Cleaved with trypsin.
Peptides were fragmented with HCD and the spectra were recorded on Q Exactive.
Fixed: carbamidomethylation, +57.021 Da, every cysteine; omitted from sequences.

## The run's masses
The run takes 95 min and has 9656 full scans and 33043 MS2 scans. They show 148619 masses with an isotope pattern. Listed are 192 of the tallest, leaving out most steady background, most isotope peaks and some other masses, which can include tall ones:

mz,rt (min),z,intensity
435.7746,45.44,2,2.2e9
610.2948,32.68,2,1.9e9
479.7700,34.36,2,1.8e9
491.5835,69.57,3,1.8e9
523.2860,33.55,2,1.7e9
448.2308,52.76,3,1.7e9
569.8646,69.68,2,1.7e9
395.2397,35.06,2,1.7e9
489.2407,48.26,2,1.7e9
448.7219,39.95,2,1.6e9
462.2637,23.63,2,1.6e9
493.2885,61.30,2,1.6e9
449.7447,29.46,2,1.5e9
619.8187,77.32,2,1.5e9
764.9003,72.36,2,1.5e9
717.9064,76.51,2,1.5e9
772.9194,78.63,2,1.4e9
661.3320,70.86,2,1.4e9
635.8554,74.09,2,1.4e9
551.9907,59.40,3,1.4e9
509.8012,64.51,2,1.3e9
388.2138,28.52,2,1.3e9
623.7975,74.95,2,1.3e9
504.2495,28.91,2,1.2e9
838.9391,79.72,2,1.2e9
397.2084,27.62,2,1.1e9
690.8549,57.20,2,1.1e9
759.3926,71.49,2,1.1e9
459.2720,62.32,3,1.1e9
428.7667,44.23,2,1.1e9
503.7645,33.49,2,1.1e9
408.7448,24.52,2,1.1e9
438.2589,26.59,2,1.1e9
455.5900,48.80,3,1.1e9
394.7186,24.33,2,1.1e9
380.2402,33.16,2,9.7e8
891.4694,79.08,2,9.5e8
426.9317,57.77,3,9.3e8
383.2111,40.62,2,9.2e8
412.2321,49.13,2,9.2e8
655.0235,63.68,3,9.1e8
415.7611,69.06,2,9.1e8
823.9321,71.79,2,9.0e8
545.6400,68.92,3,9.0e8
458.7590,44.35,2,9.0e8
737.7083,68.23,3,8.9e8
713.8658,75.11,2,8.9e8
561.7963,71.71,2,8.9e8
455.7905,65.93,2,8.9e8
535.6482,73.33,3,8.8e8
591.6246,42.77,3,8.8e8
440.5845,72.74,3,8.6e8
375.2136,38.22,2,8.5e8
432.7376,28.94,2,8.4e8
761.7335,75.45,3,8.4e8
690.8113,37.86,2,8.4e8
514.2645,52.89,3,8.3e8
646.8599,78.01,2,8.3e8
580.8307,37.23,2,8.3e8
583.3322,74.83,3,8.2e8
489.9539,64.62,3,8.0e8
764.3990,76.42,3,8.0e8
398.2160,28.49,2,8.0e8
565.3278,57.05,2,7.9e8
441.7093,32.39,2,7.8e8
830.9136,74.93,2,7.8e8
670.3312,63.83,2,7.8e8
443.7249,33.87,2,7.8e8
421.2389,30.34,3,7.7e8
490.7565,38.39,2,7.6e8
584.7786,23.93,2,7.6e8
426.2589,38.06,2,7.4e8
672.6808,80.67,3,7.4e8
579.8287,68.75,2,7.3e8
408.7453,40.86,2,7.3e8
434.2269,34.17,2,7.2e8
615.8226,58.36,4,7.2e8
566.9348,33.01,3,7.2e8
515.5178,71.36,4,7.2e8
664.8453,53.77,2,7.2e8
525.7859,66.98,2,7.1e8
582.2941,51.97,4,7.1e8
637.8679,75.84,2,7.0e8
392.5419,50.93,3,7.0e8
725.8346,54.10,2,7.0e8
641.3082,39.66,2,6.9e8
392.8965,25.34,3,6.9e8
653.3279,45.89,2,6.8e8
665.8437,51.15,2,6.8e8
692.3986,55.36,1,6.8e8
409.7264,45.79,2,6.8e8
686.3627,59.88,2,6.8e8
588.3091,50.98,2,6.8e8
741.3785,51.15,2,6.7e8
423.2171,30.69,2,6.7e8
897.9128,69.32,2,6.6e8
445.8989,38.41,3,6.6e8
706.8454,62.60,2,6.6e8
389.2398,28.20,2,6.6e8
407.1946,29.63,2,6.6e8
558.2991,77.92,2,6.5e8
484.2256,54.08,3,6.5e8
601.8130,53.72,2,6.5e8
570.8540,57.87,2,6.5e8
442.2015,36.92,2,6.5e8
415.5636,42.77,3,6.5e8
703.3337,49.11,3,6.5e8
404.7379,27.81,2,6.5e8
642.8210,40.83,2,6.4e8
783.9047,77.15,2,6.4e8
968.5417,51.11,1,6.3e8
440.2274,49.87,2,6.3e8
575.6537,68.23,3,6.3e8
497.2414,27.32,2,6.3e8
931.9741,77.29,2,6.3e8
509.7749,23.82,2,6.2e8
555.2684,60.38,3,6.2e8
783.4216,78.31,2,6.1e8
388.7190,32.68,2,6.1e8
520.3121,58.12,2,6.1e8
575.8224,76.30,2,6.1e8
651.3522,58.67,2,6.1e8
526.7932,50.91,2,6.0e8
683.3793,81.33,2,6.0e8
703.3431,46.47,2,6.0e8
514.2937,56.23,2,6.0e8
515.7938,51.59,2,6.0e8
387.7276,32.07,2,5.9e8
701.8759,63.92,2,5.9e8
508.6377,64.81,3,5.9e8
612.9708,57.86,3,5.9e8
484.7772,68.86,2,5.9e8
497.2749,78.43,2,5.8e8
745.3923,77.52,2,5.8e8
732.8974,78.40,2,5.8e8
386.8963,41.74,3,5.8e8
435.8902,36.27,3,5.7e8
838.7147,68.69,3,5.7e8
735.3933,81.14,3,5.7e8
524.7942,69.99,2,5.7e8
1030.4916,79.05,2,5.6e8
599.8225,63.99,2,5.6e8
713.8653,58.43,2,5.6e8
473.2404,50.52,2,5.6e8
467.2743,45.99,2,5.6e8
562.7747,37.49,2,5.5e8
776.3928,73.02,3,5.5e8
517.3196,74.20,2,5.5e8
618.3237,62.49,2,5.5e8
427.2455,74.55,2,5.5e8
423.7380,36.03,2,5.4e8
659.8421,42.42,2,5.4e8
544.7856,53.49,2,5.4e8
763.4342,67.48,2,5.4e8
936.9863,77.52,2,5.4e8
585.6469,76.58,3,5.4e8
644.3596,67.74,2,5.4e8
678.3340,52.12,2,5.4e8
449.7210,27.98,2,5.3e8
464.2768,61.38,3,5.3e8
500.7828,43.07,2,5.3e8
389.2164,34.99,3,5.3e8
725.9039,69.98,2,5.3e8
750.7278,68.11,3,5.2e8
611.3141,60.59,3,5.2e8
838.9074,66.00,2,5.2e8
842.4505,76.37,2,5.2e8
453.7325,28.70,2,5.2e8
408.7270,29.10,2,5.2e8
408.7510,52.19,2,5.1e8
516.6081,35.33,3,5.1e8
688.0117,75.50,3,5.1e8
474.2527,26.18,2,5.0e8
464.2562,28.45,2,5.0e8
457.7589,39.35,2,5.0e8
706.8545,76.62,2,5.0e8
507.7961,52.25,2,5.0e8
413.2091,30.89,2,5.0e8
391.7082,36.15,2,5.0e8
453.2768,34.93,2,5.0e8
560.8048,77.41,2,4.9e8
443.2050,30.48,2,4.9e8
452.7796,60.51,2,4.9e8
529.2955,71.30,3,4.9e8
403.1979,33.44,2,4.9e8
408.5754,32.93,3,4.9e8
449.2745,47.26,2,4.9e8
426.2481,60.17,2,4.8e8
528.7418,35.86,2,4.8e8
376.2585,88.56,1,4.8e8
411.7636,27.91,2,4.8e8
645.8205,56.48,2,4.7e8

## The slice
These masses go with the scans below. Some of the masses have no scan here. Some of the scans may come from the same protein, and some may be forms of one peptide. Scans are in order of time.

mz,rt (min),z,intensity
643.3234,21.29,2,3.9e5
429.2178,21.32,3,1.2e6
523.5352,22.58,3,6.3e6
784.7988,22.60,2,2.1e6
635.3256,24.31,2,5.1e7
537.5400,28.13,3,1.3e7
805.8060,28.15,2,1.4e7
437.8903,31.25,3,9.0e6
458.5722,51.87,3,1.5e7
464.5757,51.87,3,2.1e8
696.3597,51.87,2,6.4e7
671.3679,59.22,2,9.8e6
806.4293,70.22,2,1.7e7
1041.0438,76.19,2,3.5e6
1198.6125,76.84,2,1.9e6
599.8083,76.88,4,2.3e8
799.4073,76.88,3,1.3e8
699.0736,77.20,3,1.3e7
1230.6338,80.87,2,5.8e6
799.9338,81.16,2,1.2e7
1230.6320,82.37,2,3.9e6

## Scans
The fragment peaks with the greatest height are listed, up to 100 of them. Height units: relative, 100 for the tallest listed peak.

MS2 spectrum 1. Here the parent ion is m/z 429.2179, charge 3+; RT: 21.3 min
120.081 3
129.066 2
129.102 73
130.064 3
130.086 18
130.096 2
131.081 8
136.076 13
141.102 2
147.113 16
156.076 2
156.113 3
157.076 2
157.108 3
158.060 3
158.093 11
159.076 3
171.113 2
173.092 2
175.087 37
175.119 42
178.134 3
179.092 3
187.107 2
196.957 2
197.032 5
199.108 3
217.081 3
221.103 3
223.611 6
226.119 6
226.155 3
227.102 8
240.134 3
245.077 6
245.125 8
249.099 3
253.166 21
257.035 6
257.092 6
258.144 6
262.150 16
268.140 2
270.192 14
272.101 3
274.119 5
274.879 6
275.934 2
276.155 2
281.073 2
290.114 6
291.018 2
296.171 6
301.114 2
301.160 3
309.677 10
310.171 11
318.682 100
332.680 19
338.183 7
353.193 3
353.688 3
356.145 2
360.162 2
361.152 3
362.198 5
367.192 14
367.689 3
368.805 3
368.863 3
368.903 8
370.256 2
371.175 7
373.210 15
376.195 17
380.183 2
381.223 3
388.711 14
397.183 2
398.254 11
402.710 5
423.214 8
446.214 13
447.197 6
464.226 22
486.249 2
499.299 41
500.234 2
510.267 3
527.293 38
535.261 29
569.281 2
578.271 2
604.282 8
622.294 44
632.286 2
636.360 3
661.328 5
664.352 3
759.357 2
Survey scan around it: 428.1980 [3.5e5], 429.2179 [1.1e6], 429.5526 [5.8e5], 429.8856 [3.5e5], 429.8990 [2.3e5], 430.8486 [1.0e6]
Best hit: LRQEHSAW(ox)SR
Confidence: 0.90
What each peak is: y1+ = 175.119, y2+ = 262.150, y3+ = 464.226, y4+ = 535.261, y5+ = 622.294, y6+ = 759.357, y6++ = 380.183, b2+ = 270.192, b3+ = 398.254, b4+ = 527.293, b5+ = 664.352, b5++ = 332.680, b6++ = 376.195, y1-H2O+ = 157.108, y1-NH3+ = 158.093, y2-NH3+ = 245.125, y3-H2O+ = 446.214, y3-NH3+ = 447.197, y3-H2O++ = 223.611, y5-H2O+ = 604.282, y6-H2O++ = 371.175, y9-NH3++ = 578.271, b2-NH3+ = 253.166, b3-NH3+ = 381.223, b4-NH3+ = 510.267, b6-H2O++ = 367.192, b7-H2O++ = 402.710, a3+ = 370.256, a4+ = 499.299, a5+ = 636.360, precursor-H2O+++ = 423.214, internal SA-CO = 131.081, internal SA = 159.076, internal W(ox)S-H2O = 272.101, internal AW(ox) = 274.119, internal W(ox)S = 290.114, internal SAW(ox) = 361.152

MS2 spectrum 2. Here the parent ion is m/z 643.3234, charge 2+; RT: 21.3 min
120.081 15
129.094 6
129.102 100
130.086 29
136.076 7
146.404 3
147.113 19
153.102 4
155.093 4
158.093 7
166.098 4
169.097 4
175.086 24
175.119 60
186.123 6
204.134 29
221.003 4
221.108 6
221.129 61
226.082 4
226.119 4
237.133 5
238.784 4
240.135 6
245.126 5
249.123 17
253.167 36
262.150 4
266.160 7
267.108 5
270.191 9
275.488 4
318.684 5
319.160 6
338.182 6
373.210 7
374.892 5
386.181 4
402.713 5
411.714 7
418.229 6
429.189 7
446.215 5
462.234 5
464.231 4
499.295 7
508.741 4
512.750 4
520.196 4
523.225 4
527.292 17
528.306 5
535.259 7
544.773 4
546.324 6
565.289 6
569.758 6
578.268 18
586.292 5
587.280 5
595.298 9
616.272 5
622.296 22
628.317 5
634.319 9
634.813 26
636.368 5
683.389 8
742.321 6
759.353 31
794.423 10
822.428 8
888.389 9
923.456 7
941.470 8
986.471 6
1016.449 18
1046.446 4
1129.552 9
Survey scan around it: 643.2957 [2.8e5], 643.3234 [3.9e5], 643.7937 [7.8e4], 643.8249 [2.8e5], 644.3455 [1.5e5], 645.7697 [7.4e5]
The same neutral mass as scan 1, at another charge and at about the same time. Recurring here: scan 1's b2+, b4+, y1+, y2+, y3+, y4+, y5+ and y6+.
Best hit: LRQEHSAW(ox)SR
Confidence: 0.90
What each peak is: y1+ = 175.119, y2+ = 262.150, y3+ = 464.231, y4+ = 535.259, y5+ = 622.296, y6+ = 759.353, y7+ = 888.389, y8+ = 1016.449, b2+ = 270.191, b4+ = 527.292, b7+ = 822.428, b7++ = 411.714, b8++ = 512.750, y1-NH3+ = 158.093, y2-NH3+ = 245.126, y3-H2O+ = 446.215, y6-NH3+ = 742.321, y9-NH3++ = 578.268, b2-NH3+ = 253.167, b7-H2O++ = 402.713, a4+ = 499.295, a7+ = 794.423, precursor-H2O++ = 634.319, precursor-NH3++ = 634.813

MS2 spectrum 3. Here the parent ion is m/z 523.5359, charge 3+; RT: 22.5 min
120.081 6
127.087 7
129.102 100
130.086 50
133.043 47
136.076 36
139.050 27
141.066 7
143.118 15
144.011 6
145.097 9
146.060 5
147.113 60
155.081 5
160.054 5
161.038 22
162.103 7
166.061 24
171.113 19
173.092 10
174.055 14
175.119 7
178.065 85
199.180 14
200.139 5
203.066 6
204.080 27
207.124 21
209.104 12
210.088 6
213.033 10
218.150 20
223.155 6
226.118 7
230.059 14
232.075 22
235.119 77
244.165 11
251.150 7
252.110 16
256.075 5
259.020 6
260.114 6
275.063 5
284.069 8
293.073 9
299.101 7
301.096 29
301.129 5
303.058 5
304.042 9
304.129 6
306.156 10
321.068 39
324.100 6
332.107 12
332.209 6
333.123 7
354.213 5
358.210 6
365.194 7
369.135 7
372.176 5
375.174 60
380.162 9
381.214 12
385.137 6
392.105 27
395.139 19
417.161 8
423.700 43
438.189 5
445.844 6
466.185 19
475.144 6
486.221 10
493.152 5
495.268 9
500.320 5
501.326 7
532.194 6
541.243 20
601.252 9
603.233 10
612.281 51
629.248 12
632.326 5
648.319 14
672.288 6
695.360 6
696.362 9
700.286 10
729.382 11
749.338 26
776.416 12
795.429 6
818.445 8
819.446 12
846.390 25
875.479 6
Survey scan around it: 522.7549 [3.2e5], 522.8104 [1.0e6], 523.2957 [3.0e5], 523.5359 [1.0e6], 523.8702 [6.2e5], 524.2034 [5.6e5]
Best hit: CCATDDPHACYAK
Confidence: 0.99
What each peak is: y1+ = 147.113, y2+ = 218.150, y3+ = 381.214, y4+ = 541.243, y5+ = 612.281, y6+ = 749.338, y6++ = 375.174, y7+ = 846.390, y7++ = 423.700, b2+ = 321.068, b3+ = 392.105, b4+ = 493.152, y1-H2O+ = 129.102, y1-NH3+ = 130.086, y2-H2O+ = 200.139, b2-H2O+ = 303.058, b4-H2O+ = 475.144, a1+ = 133.043, a2+ = 293.073, internal PHA = 306.156, internal TDD = 332.107, internal CAT = 333.123, internal HAC = 369.135, internal ACY = 395.139, internal PHAC = 466.185, internal HACY = 532.194, internal PHACY = 629.248, internal PHACYA = 700.286, immonium Y = 136.076

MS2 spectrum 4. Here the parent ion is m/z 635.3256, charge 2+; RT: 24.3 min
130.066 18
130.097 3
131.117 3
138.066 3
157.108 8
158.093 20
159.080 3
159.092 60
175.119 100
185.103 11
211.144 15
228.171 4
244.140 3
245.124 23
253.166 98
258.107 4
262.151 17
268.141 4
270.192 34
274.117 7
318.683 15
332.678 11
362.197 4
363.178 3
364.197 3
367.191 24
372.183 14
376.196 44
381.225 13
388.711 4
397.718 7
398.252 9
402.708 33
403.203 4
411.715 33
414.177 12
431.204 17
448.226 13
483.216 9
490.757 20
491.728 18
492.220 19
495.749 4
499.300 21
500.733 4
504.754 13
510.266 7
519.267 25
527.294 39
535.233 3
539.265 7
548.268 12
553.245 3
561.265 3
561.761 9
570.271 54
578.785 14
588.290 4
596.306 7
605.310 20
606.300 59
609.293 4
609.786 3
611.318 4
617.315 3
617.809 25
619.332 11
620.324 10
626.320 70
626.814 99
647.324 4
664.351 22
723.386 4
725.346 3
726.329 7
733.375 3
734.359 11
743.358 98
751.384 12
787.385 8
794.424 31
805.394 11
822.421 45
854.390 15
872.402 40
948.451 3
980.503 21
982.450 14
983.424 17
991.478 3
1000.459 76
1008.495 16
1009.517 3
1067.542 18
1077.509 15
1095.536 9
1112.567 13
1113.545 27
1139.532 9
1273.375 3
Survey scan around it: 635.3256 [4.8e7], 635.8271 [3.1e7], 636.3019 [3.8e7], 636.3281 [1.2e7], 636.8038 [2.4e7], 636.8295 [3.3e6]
Against scan 1, the neutral mass is about 16.00 Da lighter. Shared peaks include scan 1's b2+, b3+, b4+, b5+, b5++, b6++, y1+ and y2+. Shifted by that mass, divided by the ion's charge: that scan's y3+ to 448.226, y4+ to 519.267, y5+ to 606.300, y6+ to 743.358, y6++ to 372.183.
Best hit: LRQEHSAWSR
Confidence: 0.99
What each peak is: y1+ = 175.119, y2+ = 262.151, y3+ = 448.226, y4+ = 519.267, y5+ = 606.300, y6+ = 743.358, y6++ = 372.183, y7+ = 872.402, y8+ = 1000.459, y8++ = 500.733, y9++ = 578.785, b2+ = 270.192, b3+ = 398.252, b4+ = 527.294, b5+ = 664.351, b5++ = 332.678, b6+ = 751.384, b6++ = 376.196, b7+ = 822.421, b7++ = 411.715, b8+ = 1008.495, b8++ = 504.754, b9+ = 1095.536, b9++ = 548.268, y1-H2O+ = 157.108, y1-NH3+ = 158.093, y2-H2O+ = 244.140, y2-NH3+ = 245.124, y3-NH3+ = 431.204, y5-H2O+ = 588.290, y6-H2O+ = 725.346, y6-NH3+ = 726.329, y6-H2O++ = 363.178, y7-H2O+ = 854.390, y8-H2O+ = 982.450, y8-NH3+ = 983.424, y8-H2O++ = 491.728, y8-NH3++ = 492.220, y9-NH3+ = 1139.532, y9-NH3++ = 570.271, b2-NH3+ = 253.166, b3-NH3+ = 381.225, b4-NH3+ = 510.266, b5-NH3+ = 647.324, b6-H2O+ = 733.375, b6-NH3+ = 734.359, b6-H2O++ = 367.191, b7-NH3+ = 805.394, b7-H2O++ = 402.708, b7-NH3++ = 403.203, b8-NH3+ = 991.478, b8-H2O++ = 495.749, b9-H2O++ = 539.265, a4+ = 499.300, a6+ = 723.386, a7+ = 794.424, a8+ = 980.503, a9+ = 1067.542, precursor-H2O++ = 626.320, precursor-NH3++ = 626.814, internal QE = 258.107, internal WS = 274.117, immonium W = 159.092

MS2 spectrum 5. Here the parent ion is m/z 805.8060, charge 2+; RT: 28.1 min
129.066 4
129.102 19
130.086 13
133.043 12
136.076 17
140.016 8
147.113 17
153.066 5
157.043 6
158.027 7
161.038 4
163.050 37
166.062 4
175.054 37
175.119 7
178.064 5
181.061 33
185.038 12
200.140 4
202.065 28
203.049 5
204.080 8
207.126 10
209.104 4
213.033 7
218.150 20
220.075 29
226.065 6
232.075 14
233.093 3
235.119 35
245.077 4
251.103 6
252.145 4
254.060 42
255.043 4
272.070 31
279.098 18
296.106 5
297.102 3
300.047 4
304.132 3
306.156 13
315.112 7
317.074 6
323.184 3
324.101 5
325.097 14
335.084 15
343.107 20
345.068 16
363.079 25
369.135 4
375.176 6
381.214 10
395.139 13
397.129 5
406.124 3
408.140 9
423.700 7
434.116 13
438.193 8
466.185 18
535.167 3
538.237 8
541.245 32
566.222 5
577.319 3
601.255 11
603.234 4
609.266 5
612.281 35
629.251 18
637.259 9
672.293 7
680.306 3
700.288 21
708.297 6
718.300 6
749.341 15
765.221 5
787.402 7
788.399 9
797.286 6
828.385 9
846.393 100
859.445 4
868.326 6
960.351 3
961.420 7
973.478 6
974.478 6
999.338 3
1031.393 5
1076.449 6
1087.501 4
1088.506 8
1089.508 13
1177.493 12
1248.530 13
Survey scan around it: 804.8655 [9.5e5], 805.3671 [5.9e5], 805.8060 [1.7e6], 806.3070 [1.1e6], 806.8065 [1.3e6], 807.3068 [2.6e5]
Compared with scan 3, this peptide measures about 42.01 Da heavier. Shared peaks include scan 3's y2+, y3+, y4+, y5+, y6+, y6++, y7+ and y7++. Shifted by that mass: that scan's b2+ to 363.079, b3+ to 434.116, b4+ to 535.167.
Best hit: (ac)-CCATDDPHACYAK
Confidence: 0.90
What each peak is: y1+ = 147.113, y2+ = 218.150, y3+ = 381.214, y4+ = 541.245, y5+ = 612.281, y6+ = 749.341, y6++ = 375.176, y7+ = 846.393, y7++ = 423.700, y8+ = 961.420, y9+ = 1076.449, y10+ = 1177.493, y11+ = 1248.530, b1+ = 203.049, b2+ = 363.079, b3+ = 434.116, b4+ = 535.167, b6+ = 765.221, b8+ = 999.338, y1-H2O+ = 129.102, y1-NH3+ = 130.086, y2-H2O+ = 200.140, b2-H2O+ = 345.068, a1+ = 175.054, a2+ = 335.084, a3+ = 406.124, precursor-NH3++ = 797.286, internal PHA = 306.156, internal HAC = 369.135, internal ACY = 395.139, internal PHAC = 466.185, internal PHACY = 629.251, internal PHACYA = 700.288, immonium C(cam) = 133.043, immonium Y = 136.076

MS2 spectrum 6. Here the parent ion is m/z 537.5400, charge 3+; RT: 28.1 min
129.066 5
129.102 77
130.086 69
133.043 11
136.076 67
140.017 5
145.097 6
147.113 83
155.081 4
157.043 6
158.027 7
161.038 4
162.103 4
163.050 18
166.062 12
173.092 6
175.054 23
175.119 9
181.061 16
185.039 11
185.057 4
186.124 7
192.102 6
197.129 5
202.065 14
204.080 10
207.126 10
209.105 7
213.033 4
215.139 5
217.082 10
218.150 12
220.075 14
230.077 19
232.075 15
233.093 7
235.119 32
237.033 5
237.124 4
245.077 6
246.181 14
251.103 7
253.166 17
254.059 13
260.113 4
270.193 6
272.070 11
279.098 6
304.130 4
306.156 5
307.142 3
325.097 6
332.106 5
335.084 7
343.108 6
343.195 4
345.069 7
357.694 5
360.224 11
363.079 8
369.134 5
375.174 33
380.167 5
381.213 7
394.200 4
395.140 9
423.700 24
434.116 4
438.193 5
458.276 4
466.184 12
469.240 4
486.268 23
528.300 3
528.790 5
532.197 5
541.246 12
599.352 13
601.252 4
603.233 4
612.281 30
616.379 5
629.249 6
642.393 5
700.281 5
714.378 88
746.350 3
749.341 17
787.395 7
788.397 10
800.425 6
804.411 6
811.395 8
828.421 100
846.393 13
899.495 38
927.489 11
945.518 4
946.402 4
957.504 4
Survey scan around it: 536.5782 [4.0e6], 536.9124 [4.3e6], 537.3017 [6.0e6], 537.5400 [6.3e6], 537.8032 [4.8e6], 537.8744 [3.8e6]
Same neutral mass as scan 5, in a different charge state and at about the same time. Recurring here: scan 5's y2+, y3+, y4+, y5+, y6+, y6++, y7+ and y7++.
Best hit: (ac)-CCATDDPHACYAK
Confidence: 0.90
What each peak is: y1+ = 147.113, y2+ = 218.150, y3+ = 381.213, y4+ = 541.246, y5+ = 612.281, y6+ = 749.341, y6++ = 375.174, y7+ = 846.393, y7++ = 423.700, b2+ = 363.079, b3+ = 434.116, y1-H2O+ = 129.102, y1-NH3+ = 130.086, b2-H2O+ = 345.069, a1+ = 175.054, a2+ = 335.084, internal PHA = 306.156, internal TDD = 332.106, internal HAC = 369.134, internal ACY = 395.140, internal PHAC = 466.184, internal HACY = 532.197, internal PHACY = 629.249, immonium C(cam) = 133.043, immonium Y = 136.076

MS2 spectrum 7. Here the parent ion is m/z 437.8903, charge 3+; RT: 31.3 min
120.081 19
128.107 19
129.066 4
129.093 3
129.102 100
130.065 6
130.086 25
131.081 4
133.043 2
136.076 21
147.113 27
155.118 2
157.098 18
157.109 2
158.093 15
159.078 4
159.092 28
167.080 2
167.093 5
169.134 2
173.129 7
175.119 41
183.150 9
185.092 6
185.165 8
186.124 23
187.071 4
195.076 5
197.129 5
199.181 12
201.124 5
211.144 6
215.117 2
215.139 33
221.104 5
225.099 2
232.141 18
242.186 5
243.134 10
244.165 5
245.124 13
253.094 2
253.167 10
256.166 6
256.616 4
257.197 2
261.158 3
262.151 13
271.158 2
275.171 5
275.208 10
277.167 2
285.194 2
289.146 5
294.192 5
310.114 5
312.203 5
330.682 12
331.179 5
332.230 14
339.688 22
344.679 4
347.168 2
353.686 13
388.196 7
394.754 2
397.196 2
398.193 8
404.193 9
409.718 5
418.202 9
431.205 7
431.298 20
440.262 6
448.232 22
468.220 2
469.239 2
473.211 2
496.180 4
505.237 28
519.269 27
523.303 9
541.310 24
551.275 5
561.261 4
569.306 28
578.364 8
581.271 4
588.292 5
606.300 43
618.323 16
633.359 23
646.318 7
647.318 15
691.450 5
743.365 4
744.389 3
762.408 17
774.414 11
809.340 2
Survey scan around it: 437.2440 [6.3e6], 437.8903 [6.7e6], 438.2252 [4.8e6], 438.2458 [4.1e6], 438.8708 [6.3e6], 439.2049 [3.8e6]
Against scan 4, the neutral mass is about 42.01 Da heavier. Shared peaks include scan 4's y1+, y2+, y3+, y4+, y5+ and y6+. Shifted by that mass, divided by the ion's charge: that scan's b2+ to 312.203, b3+ to 440.262, b4+ to 569.306, b5++ to 353.686.
Best hit: (ac)-LRQEHSAWSR
Confidence: 0.85
What each peak is: y1+ = 175.119, y2+ = 262.151, y3+ = 448.232, y4+ = 519.269, y5+ = 606.300, y6+ = 743.365, b2+ = 312.203, b3+ = 440.262, b4+ = 569.306, b5++ = 353.686, y1-H2O+ = 157.109, y1-NH3+ = 158.093, y2-NH3+ = 245.124, y3-NH3+ = 431.205, y5-H2O+ = 588.292, b2-H2O+ = 294.192, b5-H2O++ = 344.679, b6-H2O++ = 388.196, a1+ = 128.107, a4+ = 541.310, immonium W = 159.092

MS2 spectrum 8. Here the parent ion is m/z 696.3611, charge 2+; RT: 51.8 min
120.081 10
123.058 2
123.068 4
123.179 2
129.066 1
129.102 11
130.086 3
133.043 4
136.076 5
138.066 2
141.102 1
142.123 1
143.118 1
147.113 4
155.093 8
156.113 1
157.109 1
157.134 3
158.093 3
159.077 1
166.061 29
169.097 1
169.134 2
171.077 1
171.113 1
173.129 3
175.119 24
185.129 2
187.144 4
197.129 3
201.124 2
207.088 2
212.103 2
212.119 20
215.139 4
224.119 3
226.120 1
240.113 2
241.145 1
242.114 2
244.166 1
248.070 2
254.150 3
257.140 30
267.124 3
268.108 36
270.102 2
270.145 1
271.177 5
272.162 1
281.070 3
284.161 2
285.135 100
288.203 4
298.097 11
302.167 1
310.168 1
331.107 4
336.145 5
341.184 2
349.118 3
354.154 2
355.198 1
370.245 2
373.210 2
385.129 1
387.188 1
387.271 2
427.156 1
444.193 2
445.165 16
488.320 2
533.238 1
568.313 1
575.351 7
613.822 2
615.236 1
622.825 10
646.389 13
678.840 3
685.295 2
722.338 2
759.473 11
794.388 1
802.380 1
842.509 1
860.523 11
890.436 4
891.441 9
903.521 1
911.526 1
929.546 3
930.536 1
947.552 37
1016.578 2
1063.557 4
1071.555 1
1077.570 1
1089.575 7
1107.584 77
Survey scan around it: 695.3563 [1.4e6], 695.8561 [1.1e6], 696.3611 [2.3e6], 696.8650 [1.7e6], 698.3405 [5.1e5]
Best hit: FHCSTLASTVLR
Confidence: 0.99
What each peak is: y1+ = 175.119, y2+ = 288.203, y3+ = 387.271, y4+ = 488.320, y5+ = 575.351, y6+ = 646.389, y7+ = 759.473, y8+ = 860.523, y9+ = 947.552, y10+ = 1107.584, y11++ = 622.825, b2+ = 285.135, b3+ = 445.165, y1-H2O+ = 157.109, y1-NH3+ = 158.093, y2-NH3+ = 271.177, y3-NH3+ = 370.245, y8-H2O+ = 842.509, y9-H2O+ = 929.546, y10-H2O+ = 1089.575, y11-H2O++ = 613.822, b2-H2O+ = 267.124, b3-H2O+ = 427.156, b5-H2O+ = 615.236, a2+ = 257.140, internal LA-CO = 157.134, internal AS = 159.077, internal TV-CO = 173.129, internal LA = 185.129, internal TL-CO = 187.144, internal TL-H2O = 197.129, internal TV = 201.124, internal TL = 215.139, internal CS = 248.070, internal LAS-H2O = 254.150, internal HC-CO = 270.102, internal LAS = 272.162, internal HC = 298.097, internal CST-H2O = 331.107, internal CST = 349.118, internal STLA = 373.210, internal HCS = 385.129, immonium F = 120.081, immonium C(cam) = 133.043

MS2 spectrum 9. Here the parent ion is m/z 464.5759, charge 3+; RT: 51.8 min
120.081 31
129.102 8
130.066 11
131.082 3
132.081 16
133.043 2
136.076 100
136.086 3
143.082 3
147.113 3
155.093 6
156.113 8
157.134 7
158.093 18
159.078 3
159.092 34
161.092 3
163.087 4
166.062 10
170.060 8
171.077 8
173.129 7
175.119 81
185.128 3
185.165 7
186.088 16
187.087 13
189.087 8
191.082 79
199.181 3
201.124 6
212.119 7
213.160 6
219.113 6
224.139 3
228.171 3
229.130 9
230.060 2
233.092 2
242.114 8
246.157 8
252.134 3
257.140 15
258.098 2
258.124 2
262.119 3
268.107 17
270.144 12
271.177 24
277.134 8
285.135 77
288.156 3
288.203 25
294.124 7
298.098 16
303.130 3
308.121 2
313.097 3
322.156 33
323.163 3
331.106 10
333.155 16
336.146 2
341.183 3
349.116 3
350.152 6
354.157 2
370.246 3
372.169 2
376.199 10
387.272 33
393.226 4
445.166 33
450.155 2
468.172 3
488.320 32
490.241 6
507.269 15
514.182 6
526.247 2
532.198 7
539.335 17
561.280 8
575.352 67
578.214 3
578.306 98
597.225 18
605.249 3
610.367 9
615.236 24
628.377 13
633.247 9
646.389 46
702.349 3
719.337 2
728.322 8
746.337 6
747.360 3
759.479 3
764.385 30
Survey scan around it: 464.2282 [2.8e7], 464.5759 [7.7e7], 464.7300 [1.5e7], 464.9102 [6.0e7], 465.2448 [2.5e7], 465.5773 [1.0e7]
Same neutral mass as scan 8, in a different charge state and at about the same time. The peaks in common include that scan's b3+, y1+, y2+, y3+, y4+, y5+, y6+ and y7+.
Best hit: FHCSTLASTVLR
Confidence: 0.99
What each peak is: y1+ = 175.119, y2+ = 288.203, y3+ = 387.272, y4+ = 488.320, y5+ = 575.352, y6+ = 646.389, y7+ = 759.479, b2+ = 285.135, b3+ = 445.166, b4+ = 532.198, b5+ = 633.247, b6+ = 746.337, y1-NH3+ = 158.093, y2-NH3+ = 271.177, y3-NH3+ = 370.246, y6-H2O+ = 628.377, b4-H2O+ = 514.182, b5-H2O+ = 615.236, b5-H2O++ = 308.121, b6-H2O+ = 728.322, a2+ = 257.140, a5+ = 605.249, internal AS-CO = 131.082, internal LA-CO = 157.134, internal AS = 159.078, internal ST-CO = 161.092, internal ST-H2O = 171.077, internal TV-CO = 173.129, internal LA = 185.128, internal VL-CO = 185.165, internal ST = 189.087, internal TV = 201.124, internal VL = 213.160, internal STV-H2O = 270.144, internal STV = 288.156, internal HC = 298.098, internal CST-H2O = 331.106, internal CST = 349.116, immonium F = 120.081, immonium C(cam) = 133.043

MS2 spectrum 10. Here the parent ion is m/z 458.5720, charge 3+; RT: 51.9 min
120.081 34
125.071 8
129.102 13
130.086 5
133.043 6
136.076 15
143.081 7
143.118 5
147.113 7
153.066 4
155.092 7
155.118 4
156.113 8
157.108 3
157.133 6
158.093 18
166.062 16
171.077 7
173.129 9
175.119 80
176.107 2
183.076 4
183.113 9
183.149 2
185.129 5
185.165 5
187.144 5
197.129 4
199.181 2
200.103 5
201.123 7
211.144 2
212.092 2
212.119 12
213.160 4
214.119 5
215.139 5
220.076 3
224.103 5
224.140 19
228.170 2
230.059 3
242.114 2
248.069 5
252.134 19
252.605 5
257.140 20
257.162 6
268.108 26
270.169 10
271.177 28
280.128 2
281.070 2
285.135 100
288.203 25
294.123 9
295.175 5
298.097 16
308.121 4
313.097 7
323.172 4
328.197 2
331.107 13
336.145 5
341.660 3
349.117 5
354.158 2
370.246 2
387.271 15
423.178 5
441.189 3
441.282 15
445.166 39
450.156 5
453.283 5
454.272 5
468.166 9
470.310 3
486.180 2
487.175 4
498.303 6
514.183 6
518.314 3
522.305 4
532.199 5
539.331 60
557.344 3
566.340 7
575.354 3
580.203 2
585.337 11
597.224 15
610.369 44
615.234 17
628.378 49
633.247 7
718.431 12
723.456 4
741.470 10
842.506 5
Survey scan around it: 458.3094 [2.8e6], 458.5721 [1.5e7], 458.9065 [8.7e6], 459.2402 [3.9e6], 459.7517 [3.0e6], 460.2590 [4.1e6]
Relative to scan 9, this peptide measures about 18.01 Da lighter. The peaks in common include scan 9's b2+, b3+, b4+, b5+, y1+, y2+ and y3+. Shifted by that mass: scan 9's y4+ to 470.310, y5+ to 557.344, y6+ to 628.378, y7+ to 741.470.
Best hit: FHCSTLAST(-h2o)VLR
Confidence: 0.85
What each peak is: y1+ = 175.119, y2+ = 288.203, y3+ = 387.271, y4+ = 470.310, y5+ = 557.344, y6+ = 628.378, y7+ = 741.470, y8+ = 842.506, b2+ = 285.135, b3+ = 445.166, b4+ = 532.199, b5+ = 633.247, y1-H2O+ = 157.108, y1-NH3+ = 158.093, y2-NH3+ = 271.177, y3-NH3+ = 370.246, y4-NH3+ = 453.283, y5-H2O+ = 539.331, y5-H2O++ = 270.169, y6-H2O+ = 610.369, y7-H2O+ = 723.456, b4-H2O+ = 514.183, b5-H2O+ = 615.234, b5-H2O++ = 308.121, a2+ = 257.140, internal ST(-h2o)-CO = 143.081, internal ST(-h2o)-H2O = 153.066, internal T(-h2o)V-CO = 155.118, internal LA-CO = 157.133, internal ST(-h2o) = 171.077, internal T(-h2o)V = 183.113, internal LA = 185.129, internal VL-CO = 185.165, internal TL-CO = 187.144, internal TL-H2O = 197.129, internal VL = 213.160, internal TL = 215.139, internal CS-CO = 220.076, internal AST(-h2o)-H2O = 224.103, internal CS-H2O = 230.059, internal AST(-h2o) = 242.114, internal CS = 248.069, internal HC = 298.097, internal CST-H2O = 331.107, internal CST = 349.117, internal HCST = 486.180, immonium F = 120.081, immonium C(cam) = 133.043

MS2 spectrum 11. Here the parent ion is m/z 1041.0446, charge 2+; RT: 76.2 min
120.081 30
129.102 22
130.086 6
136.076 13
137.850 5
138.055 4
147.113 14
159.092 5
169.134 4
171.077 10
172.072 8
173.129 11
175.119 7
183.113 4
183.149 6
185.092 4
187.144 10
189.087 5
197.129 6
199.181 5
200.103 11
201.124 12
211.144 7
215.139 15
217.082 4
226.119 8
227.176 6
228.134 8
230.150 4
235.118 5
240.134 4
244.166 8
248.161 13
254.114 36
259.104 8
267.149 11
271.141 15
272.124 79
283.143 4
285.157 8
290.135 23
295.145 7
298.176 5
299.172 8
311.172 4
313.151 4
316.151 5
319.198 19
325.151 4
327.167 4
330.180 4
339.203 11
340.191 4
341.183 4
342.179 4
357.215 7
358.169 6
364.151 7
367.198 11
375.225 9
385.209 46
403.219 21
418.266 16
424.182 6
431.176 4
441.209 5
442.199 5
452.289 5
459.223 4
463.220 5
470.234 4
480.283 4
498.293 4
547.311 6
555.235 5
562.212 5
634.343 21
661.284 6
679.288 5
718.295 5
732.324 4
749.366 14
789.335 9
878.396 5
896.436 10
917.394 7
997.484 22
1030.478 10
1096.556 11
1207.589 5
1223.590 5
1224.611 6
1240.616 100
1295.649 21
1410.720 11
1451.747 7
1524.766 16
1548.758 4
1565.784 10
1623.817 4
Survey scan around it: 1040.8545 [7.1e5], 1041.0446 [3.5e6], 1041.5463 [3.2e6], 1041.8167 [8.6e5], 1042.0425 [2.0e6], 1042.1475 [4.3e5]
Best hit: STTLINGVAQVTFDSEVATK
Confidence: 0.99
What each peak is: y1+ = 147.113, y2+ = 248.161, y3+ = 319.198, y4+ = 418.266, y5+ = 547.311, y6+ = 634.343, y7+ = 749.366, y8+ = 896.436, y9+ = 997.484, y10+ = 1096.556, y11+ = 1224.611, y12+ = 1295.649, y14+ = 1451.747, y15+ = 1565.784, b2+ = 189.087, b3+ = 290.135, b4+ = 403.219, y1-H2O+ = 129.102, y1-NH3+ = 130.086, y2-H2O+ = 230.150, y11-NH3+ = 1207.589, y15-NH3+ = 1548.758, b2-H2O+ = 171.077, b3-H2O+ = 272.124, b4-H2O+ = 385.209, b5-H2O+ = 498.293, a4+ = 375.225, internal NG = 172.072, internal VT-CO = 173.129, internal VT-H2O = 183.113, internal TL-CO = 187.144, internal TL-H2O = 197.129, internal LI-CO = 199.181, internal AQ = 200.103, internal VT = 201.124, internal TL = 215.139, internal SE = 217.082, internal LI = 227.176, internal IN = 228.134, internal NGV = 271.141, internal ING = 285.157, internal VAQ = 299.172, internal SEV = 316.151, internal NGVA = 342.179, internal TFD = 364.151, internal DSEV = 431.176, internal VTFD = 463.220, immonium F = 120.081

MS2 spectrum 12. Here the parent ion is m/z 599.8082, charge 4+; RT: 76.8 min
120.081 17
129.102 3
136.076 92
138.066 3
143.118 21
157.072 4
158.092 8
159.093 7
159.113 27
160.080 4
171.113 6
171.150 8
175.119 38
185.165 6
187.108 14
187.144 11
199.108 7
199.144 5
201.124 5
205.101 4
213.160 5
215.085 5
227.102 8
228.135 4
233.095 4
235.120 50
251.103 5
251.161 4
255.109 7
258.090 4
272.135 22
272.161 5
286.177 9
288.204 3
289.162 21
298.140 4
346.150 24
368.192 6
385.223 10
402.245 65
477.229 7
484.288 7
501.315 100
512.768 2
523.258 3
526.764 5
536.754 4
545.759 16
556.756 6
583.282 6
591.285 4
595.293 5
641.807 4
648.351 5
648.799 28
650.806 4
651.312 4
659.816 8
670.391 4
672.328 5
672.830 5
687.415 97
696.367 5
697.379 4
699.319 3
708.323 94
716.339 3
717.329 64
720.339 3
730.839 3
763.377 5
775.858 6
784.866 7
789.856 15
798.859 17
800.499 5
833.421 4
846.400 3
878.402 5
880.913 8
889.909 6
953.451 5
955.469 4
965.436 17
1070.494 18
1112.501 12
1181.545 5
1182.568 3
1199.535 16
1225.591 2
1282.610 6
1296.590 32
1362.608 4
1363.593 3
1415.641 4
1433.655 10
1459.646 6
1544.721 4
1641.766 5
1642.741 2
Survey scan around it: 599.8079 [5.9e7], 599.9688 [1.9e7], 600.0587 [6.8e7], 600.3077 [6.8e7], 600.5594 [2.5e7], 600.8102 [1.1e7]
Best hit: HPEAERLPCVEDYLSVVLNR
Confidence: 0.99
What each peak is: y1+ = 175.119, y2+ = 289.162, y3+ = 402.245, y4+ = 501.315, y4++ = 251.161, y6+ = 687.415, y7+ = 800.499, b2+ = 235.120, b6+ = 720.339, b7+ = 833.421, b9++ = 545.759, b10++ = 595.293, b11++ = 659.816, b12+ = 1433.655, b12++ = 717.329, b13++ = 798.859, y1-NH3+ = 158.092, y2-NH3+ = 272.135, y3-NH3+ = 385.223, y4-NH3+ = 484.288, y6-NH3+ = 670.391, b3-H2O+ = 346.150, b9-H2O++ = 536.754, b11-H2O++ = 650.806, b12-H2O+ = 1415.641, b12-H2O++ = 708.323, b13-H2O++ = 789.856, b14-H2O++ = 846.400, b15-H2O++ = 889.909, internal SV-CO = 159.113, internal VV-CO = 171.150, internal VL-CO = 185.165, internal SV = 187.108, internal PE-CO = 199.108, internal VV = 199.144, internal LS = 201.124, internal VL = 213.160, internal PE = 227.102, internal LN = 228.135, internal PC = 258.090, internal SVV = 286.177, internal PEA = 298.140, internal PEAER = 583.282, internal PEAERL = 696.367, immonium Y = 136.076, b11-H2O++ 13C = 651.312

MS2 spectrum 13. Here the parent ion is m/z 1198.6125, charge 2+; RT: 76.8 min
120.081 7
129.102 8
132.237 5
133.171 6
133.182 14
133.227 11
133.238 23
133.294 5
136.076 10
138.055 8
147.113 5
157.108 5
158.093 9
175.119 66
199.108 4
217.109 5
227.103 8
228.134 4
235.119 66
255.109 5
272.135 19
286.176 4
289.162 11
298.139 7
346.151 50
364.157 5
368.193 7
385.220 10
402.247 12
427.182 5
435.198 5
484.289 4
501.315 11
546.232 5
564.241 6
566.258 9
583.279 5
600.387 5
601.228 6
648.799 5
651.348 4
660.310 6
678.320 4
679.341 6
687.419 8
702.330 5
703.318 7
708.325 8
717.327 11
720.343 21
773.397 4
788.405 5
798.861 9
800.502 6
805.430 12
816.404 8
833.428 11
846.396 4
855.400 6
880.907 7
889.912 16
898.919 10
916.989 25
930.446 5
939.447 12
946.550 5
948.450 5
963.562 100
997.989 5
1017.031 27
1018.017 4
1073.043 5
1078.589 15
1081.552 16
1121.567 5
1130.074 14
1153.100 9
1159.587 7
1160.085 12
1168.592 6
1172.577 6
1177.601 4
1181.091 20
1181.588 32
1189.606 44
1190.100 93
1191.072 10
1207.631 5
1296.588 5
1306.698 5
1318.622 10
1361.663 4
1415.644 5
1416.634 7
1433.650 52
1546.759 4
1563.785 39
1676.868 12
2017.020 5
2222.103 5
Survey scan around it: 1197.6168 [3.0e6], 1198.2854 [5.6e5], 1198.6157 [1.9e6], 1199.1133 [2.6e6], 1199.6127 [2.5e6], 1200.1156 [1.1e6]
Same neutral mass as scan 12, in a different charge state and at about the same time. The peaks in common include scan 12's b12++, b13++, y1+, y2+, y3+, y4+, y6+ and y7+.
Best hit: HPEAERLPCVEDYLSVVLNR
Confidence: 0.99
What each peak is: y1+ = 175.119, y2+ = 289.162, y3+ = 402.247, y4+ = 501.315, y5+ = 600.387, y6+ = 687.419, y7+ = 800.502, y8+ = 963.562, y9+ = 1078.589, y10+ = 1207.631, y11+ = 1306.698, y13+ = 1563.785, y14+ = 1676.868, y15++ = 916.989, y17++ = 1017.031, y18++ = 1081.552, y19++ = 1130.074, b2+ = 235.119, b4+ = 435.198, b5+ = 564.241, b6+ = 720.343, b7+ = 833.428, b11+ = 1318.622, b12+ = 1433.650, b12++ = 717.327, b13++ = 798.861, b14++ = 855.400, b15++ = 898.919, b16++ = 948.450, b17++ = 997.989, b19+ = 2222.103, y1-H2O+ = 157.108, y1-NH3+ = 158.093, y2-NH3+ = 272.135, y3-NH3+ = 385.220, y4-NH3+ = 484.289, y13-NH3+ = 1546.759, y13-H2O++ = 773.397, y18-NH3++ = 1073.043, y19-NH3++ = 1121.567, b2-H2O+ = 217.109, b3-H2O+ = 346.151, b5-H2O+ = 546.232, b6-H2O+ = 702.330, b6-NH3+ = 703.318, b7-NH3+ = 816.404, b12-H2O+ = 1415.644, b12-NH3+ = 1416.634, b12-H2O++ = 708.325, b14-H2O++ = 846.396, b15-H2O++ = 889.912, b16-H2O++ = 939.447, a7+ = 805.430, precursor-H2O++ = 1189.606, precursor-NH3++ = 1190.100, internal PE-CO = 199.108, internal PE = 227.103, internal LN = 228.134, internal SVV = 286.176, internal PEA = 298.139, internal PEAE = 427.182, internal PCVED = 601.228, immonium Y = 136.076

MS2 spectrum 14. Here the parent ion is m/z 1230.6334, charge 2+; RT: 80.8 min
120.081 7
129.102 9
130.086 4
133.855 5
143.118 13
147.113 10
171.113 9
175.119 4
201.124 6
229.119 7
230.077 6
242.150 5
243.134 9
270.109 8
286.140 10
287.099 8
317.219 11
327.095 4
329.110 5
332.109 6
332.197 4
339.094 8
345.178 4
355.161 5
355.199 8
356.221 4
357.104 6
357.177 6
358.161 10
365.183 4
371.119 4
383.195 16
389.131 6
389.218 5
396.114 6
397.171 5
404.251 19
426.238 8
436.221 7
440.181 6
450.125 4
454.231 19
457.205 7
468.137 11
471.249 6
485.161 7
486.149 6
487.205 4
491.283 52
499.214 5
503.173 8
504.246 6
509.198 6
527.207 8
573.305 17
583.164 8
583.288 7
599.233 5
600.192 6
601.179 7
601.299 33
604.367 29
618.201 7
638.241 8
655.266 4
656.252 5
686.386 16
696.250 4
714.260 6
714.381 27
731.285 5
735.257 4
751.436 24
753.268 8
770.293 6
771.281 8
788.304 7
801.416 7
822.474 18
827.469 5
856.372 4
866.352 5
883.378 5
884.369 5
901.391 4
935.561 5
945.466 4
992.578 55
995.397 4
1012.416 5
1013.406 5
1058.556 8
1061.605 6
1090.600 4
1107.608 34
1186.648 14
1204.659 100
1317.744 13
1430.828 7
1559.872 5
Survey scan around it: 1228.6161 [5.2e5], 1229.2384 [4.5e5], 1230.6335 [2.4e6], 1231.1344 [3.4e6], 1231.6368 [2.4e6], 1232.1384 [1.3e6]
Best hit: GIDNGSEDLEILPN(deam)GLAFISSGLK
Confidence: 0.99
What each peak is: y1+ = 147.113, y3+ = 317.219, y4+ = 404.251, y5+ = 491.283, y6+ = 604.367, y7+ = 751.436, y8+ = 822.474, y9+ = 935.561, y10+ = 992.578, y11+ = 1107.608, y12+ = 1204.659, y13+ = 1317.744, y14+ = 1430.828, y15+ = 1559.872, b2+ = 171.113, b3+ = 286.140, b5+ = 457.205, b8+ = 788.304, b9+ = 901.391, y1-H2O+ = 129.102, y1-NH3+ = 130.086, y12-H2O+ = 1186.648, b5-NH3+ = 440.181, b6-NH3+ = 527.207, b7-H2O+ = 655.266, b7-NH3+ = 656.252, b8-H2O+ = 770.293, b8-NH3+ = 771.281, b9-H2O+ = 883.378, b9-NH3+ = 884.369, b10-H2O+ = 1012.416, b10-NH3+ = 1013.406, a2+ = 143.118, internal IS = 201.124, internal ID = 229.119, internal DN = 230.077, internal GLA = 242.150, internal LE = 243.134, internal PN(deam)G = 270.109, internal DNG = 287.099, internal SED = 332.109, internal LAF = 332.197, internal ISSG = 345.178, internal LEI = 356.221, internal N(deam)GLA = 357.177, internal EDL = 358.161, internal LPN(deam)G = 383.195, internal GSED = 389.131, internal GLAF = 389.218, internal PN(deam)GLA = 454.231, internal DLEI = 471.249, internal EDLE = 487.205, internal PN(deam)GLAF = 601.299, immonium F = 120.081

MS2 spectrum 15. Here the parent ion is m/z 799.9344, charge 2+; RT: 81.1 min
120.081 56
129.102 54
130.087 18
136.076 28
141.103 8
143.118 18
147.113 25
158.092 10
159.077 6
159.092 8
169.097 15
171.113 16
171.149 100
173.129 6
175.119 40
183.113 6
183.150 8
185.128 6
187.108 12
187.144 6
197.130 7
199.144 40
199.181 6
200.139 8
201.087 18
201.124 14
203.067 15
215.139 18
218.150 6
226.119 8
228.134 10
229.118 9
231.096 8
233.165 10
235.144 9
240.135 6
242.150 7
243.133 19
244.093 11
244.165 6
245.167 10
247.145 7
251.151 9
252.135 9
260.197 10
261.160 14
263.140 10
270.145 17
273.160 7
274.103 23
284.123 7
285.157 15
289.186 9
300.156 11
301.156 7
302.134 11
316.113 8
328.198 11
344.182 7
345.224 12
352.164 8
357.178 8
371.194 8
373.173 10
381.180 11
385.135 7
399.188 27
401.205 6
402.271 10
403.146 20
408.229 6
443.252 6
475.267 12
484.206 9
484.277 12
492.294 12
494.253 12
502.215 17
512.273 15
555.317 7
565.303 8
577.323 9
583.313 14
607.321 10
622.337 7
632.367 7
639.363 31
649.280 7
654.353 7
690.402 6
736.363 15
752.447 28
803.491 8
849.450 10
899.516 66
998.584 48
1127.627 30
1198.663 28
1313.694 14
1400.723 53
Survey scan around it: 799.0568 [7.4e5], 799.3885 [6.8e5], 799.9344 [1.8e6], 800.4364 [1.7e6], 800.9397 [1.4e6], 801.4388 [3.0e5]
Best hit: VVSDAEVFIFFGIR
Confidence: 0.99
What each peak is: y1+ = 175.119, y3+ = 345.224, y4+ = 492.294, y5+ = 639.363, y6+ = 752.447, y7+ = 899.516, y8+ = 998.584, y9+ = 1127.627, y10+ = 1198.663, y11+ = 1313.694, y12+ = 1400.723, b2+ = 199.144, b4+ = 401.205, y1-NH3+ = 158.092, y3-NH3+ = 328.198, y4-NH3+ = 475.267, y5-NH3+ = 622.337, y9-H2O++ = 555.317, a2+ = 171.149, internal GI-CO = 143.118, internal VS-H2O = 169.097, internal GI = 171.113, internal VS = 187.108, internal AE = 201.087, internal EV-CO = 201.124, internal SD = 203.067, internal EV = 229.118, internal FI-CO = 233.165, internal VF = 247.145, internal FI = 261.160, internal SDA = 274.103, internal VSD-H2O = 284.123, internal AEV = 300.156, internal VSD = 302.134, internal DAE = 316.113, internal FFG = 352.164, internal VSDA = 373.173, internal SDAE = 403.146, internal FIF = 408.229, immonium F = 120.081

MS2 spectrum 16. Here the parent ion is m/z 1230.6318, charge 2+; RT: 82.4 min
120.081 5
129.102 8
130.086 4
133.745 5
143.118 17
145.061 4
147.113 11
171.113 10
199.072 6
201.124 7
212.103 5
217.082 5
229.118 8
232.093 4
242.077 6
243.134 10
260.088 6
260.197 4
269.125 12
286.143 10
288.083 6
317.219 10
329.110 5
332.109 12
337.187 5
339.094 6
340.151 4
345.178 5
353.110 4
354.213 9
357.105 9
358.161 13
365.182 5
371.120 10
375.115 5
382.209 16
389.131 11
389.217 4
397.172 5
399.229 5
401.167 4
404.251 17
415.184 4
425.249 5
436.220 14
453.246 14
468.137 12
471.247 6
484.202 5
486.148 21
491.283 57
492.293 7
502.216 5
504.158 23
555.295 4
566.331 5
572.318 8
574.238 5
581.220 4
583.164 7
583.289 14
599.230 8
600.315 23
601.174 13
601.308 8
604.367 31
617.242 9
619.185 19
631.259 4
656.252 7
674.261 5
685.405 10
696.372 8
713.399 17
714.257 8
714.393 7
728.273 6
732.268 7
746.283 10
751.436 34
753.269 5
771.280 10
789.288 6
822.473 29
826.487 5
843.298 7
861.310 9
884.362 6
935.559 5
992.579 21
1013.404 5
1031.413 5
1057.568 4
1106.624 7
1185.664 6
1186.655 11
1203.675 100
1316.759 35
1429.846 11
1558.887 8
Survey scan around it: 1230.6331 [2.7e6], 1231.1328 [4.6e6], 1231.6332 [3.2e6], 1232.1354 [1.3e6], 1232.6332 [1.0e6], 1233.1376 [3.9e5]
Same precursor as scan 14, but 2 min later. A modification may sit on another residue here, which would move the fragments between the two sites. Recurring here: that scan's y3+, y4+, y5+, y6+, y7+, y8+, y9+ and y10+.
Best hit: GIDN(deam)GSEDLEILPNGLAFISSGLK
Confidence: 0.98
What each peak is: y1+ = 147.113, y2+ = 260.197, y3+ = 317.219, y4+ = 404.251, y5+ = 491.283, y6+ = 604.367, y7+ = 751.436, y8+ = 822.473, y9+ = 935.559, y10+ = 992.579, y11+ = 1106.624, y12+ = 1203.675, y13+ = 1316.759, y14+ = 1429.846, y15+ = 1558.887, b2+ = 171.113, b3+ = 286.143, b4+ = 401.167, b7+ = 674.261, b8+ = 789.288, b10+ = 1031.413, y1-H2O+ = 129.102, y1-NH3+ = 130.086, y12-H2O+ = 1185.664, y12-NH3+ = 1186.655, b7-H2O+ = 656.252, b8-H2O+ = 771.280, b9-H2O+ = 884.362, b10-H2O+ = 1013.404, a2+ = 143.118, internal GS = 145.061, internal SE-H2O = 199.072, internal IS = 201.124, internal PN = 212.103, internal SE = 217.082, internal ID = 229.118, internal SSG = 232.093, internal N(deam)GS-H2O = 242.077, internal LE = 243.134, internal N(deam)GS = 260.088, internal PNG = 269.125, internal DN(deam)G = 288.083, internal SED = 332.109, internal EDL-H2O = 340.151, internal ISSG = 345.178, internal EDL = 358.161, internal DN(deam)GS = 375.115, internal LPNG = 382.209, internal N(deam)GSE = 389.131, internal GLAF = 389.217, internal PNGLA = 453.246, internal DLEI = 471.247, internal PNGLAF = 600.315, immonium F = 120.081

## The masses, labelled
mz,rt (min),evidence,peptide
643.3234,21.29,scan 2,LRQEHSAW(ox)SR
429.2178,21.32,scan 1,LRQEHSAW(ox)SR
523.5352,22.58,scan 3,CCATDDPHACYAK
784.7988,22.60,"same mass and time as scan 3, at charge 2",CCATDDPHACYAK
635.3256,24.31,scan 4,LRQEHSAWSR
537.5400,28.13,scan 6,(ac)-CCATDDPHACYAK
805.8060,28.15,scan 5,(ac)-CCATDDPHACYAK
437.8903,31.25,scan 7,(ac)-LRQEHSAWSR
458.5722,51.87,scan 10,FHCSTLAST(-h2o)VLR
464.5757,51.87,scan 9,FHCSTLASTVLR
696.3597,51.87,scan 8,FHCSTLASTVLR
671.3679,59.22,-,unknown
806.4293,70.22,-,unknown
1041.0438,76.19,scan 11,STTLINGVAQVTFDSEVATK
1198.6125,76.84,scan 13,HPEAERLPCVEDYLSVVLNR
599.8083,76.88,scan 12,HPEAERLPCVEDYLSVVLNR
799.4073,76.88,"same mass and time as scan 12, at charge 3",HPEAERLPCVEDYLSVVLNR
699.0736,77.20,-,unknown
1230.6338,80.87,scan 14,GIDNGSEDLEILPN(deam)GLAFISSGLK
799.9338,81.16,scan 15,VVSDAEVFIFFGIR
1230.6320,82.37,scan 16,GIDN(deam)GSEDLEILPNGLAFISSGLK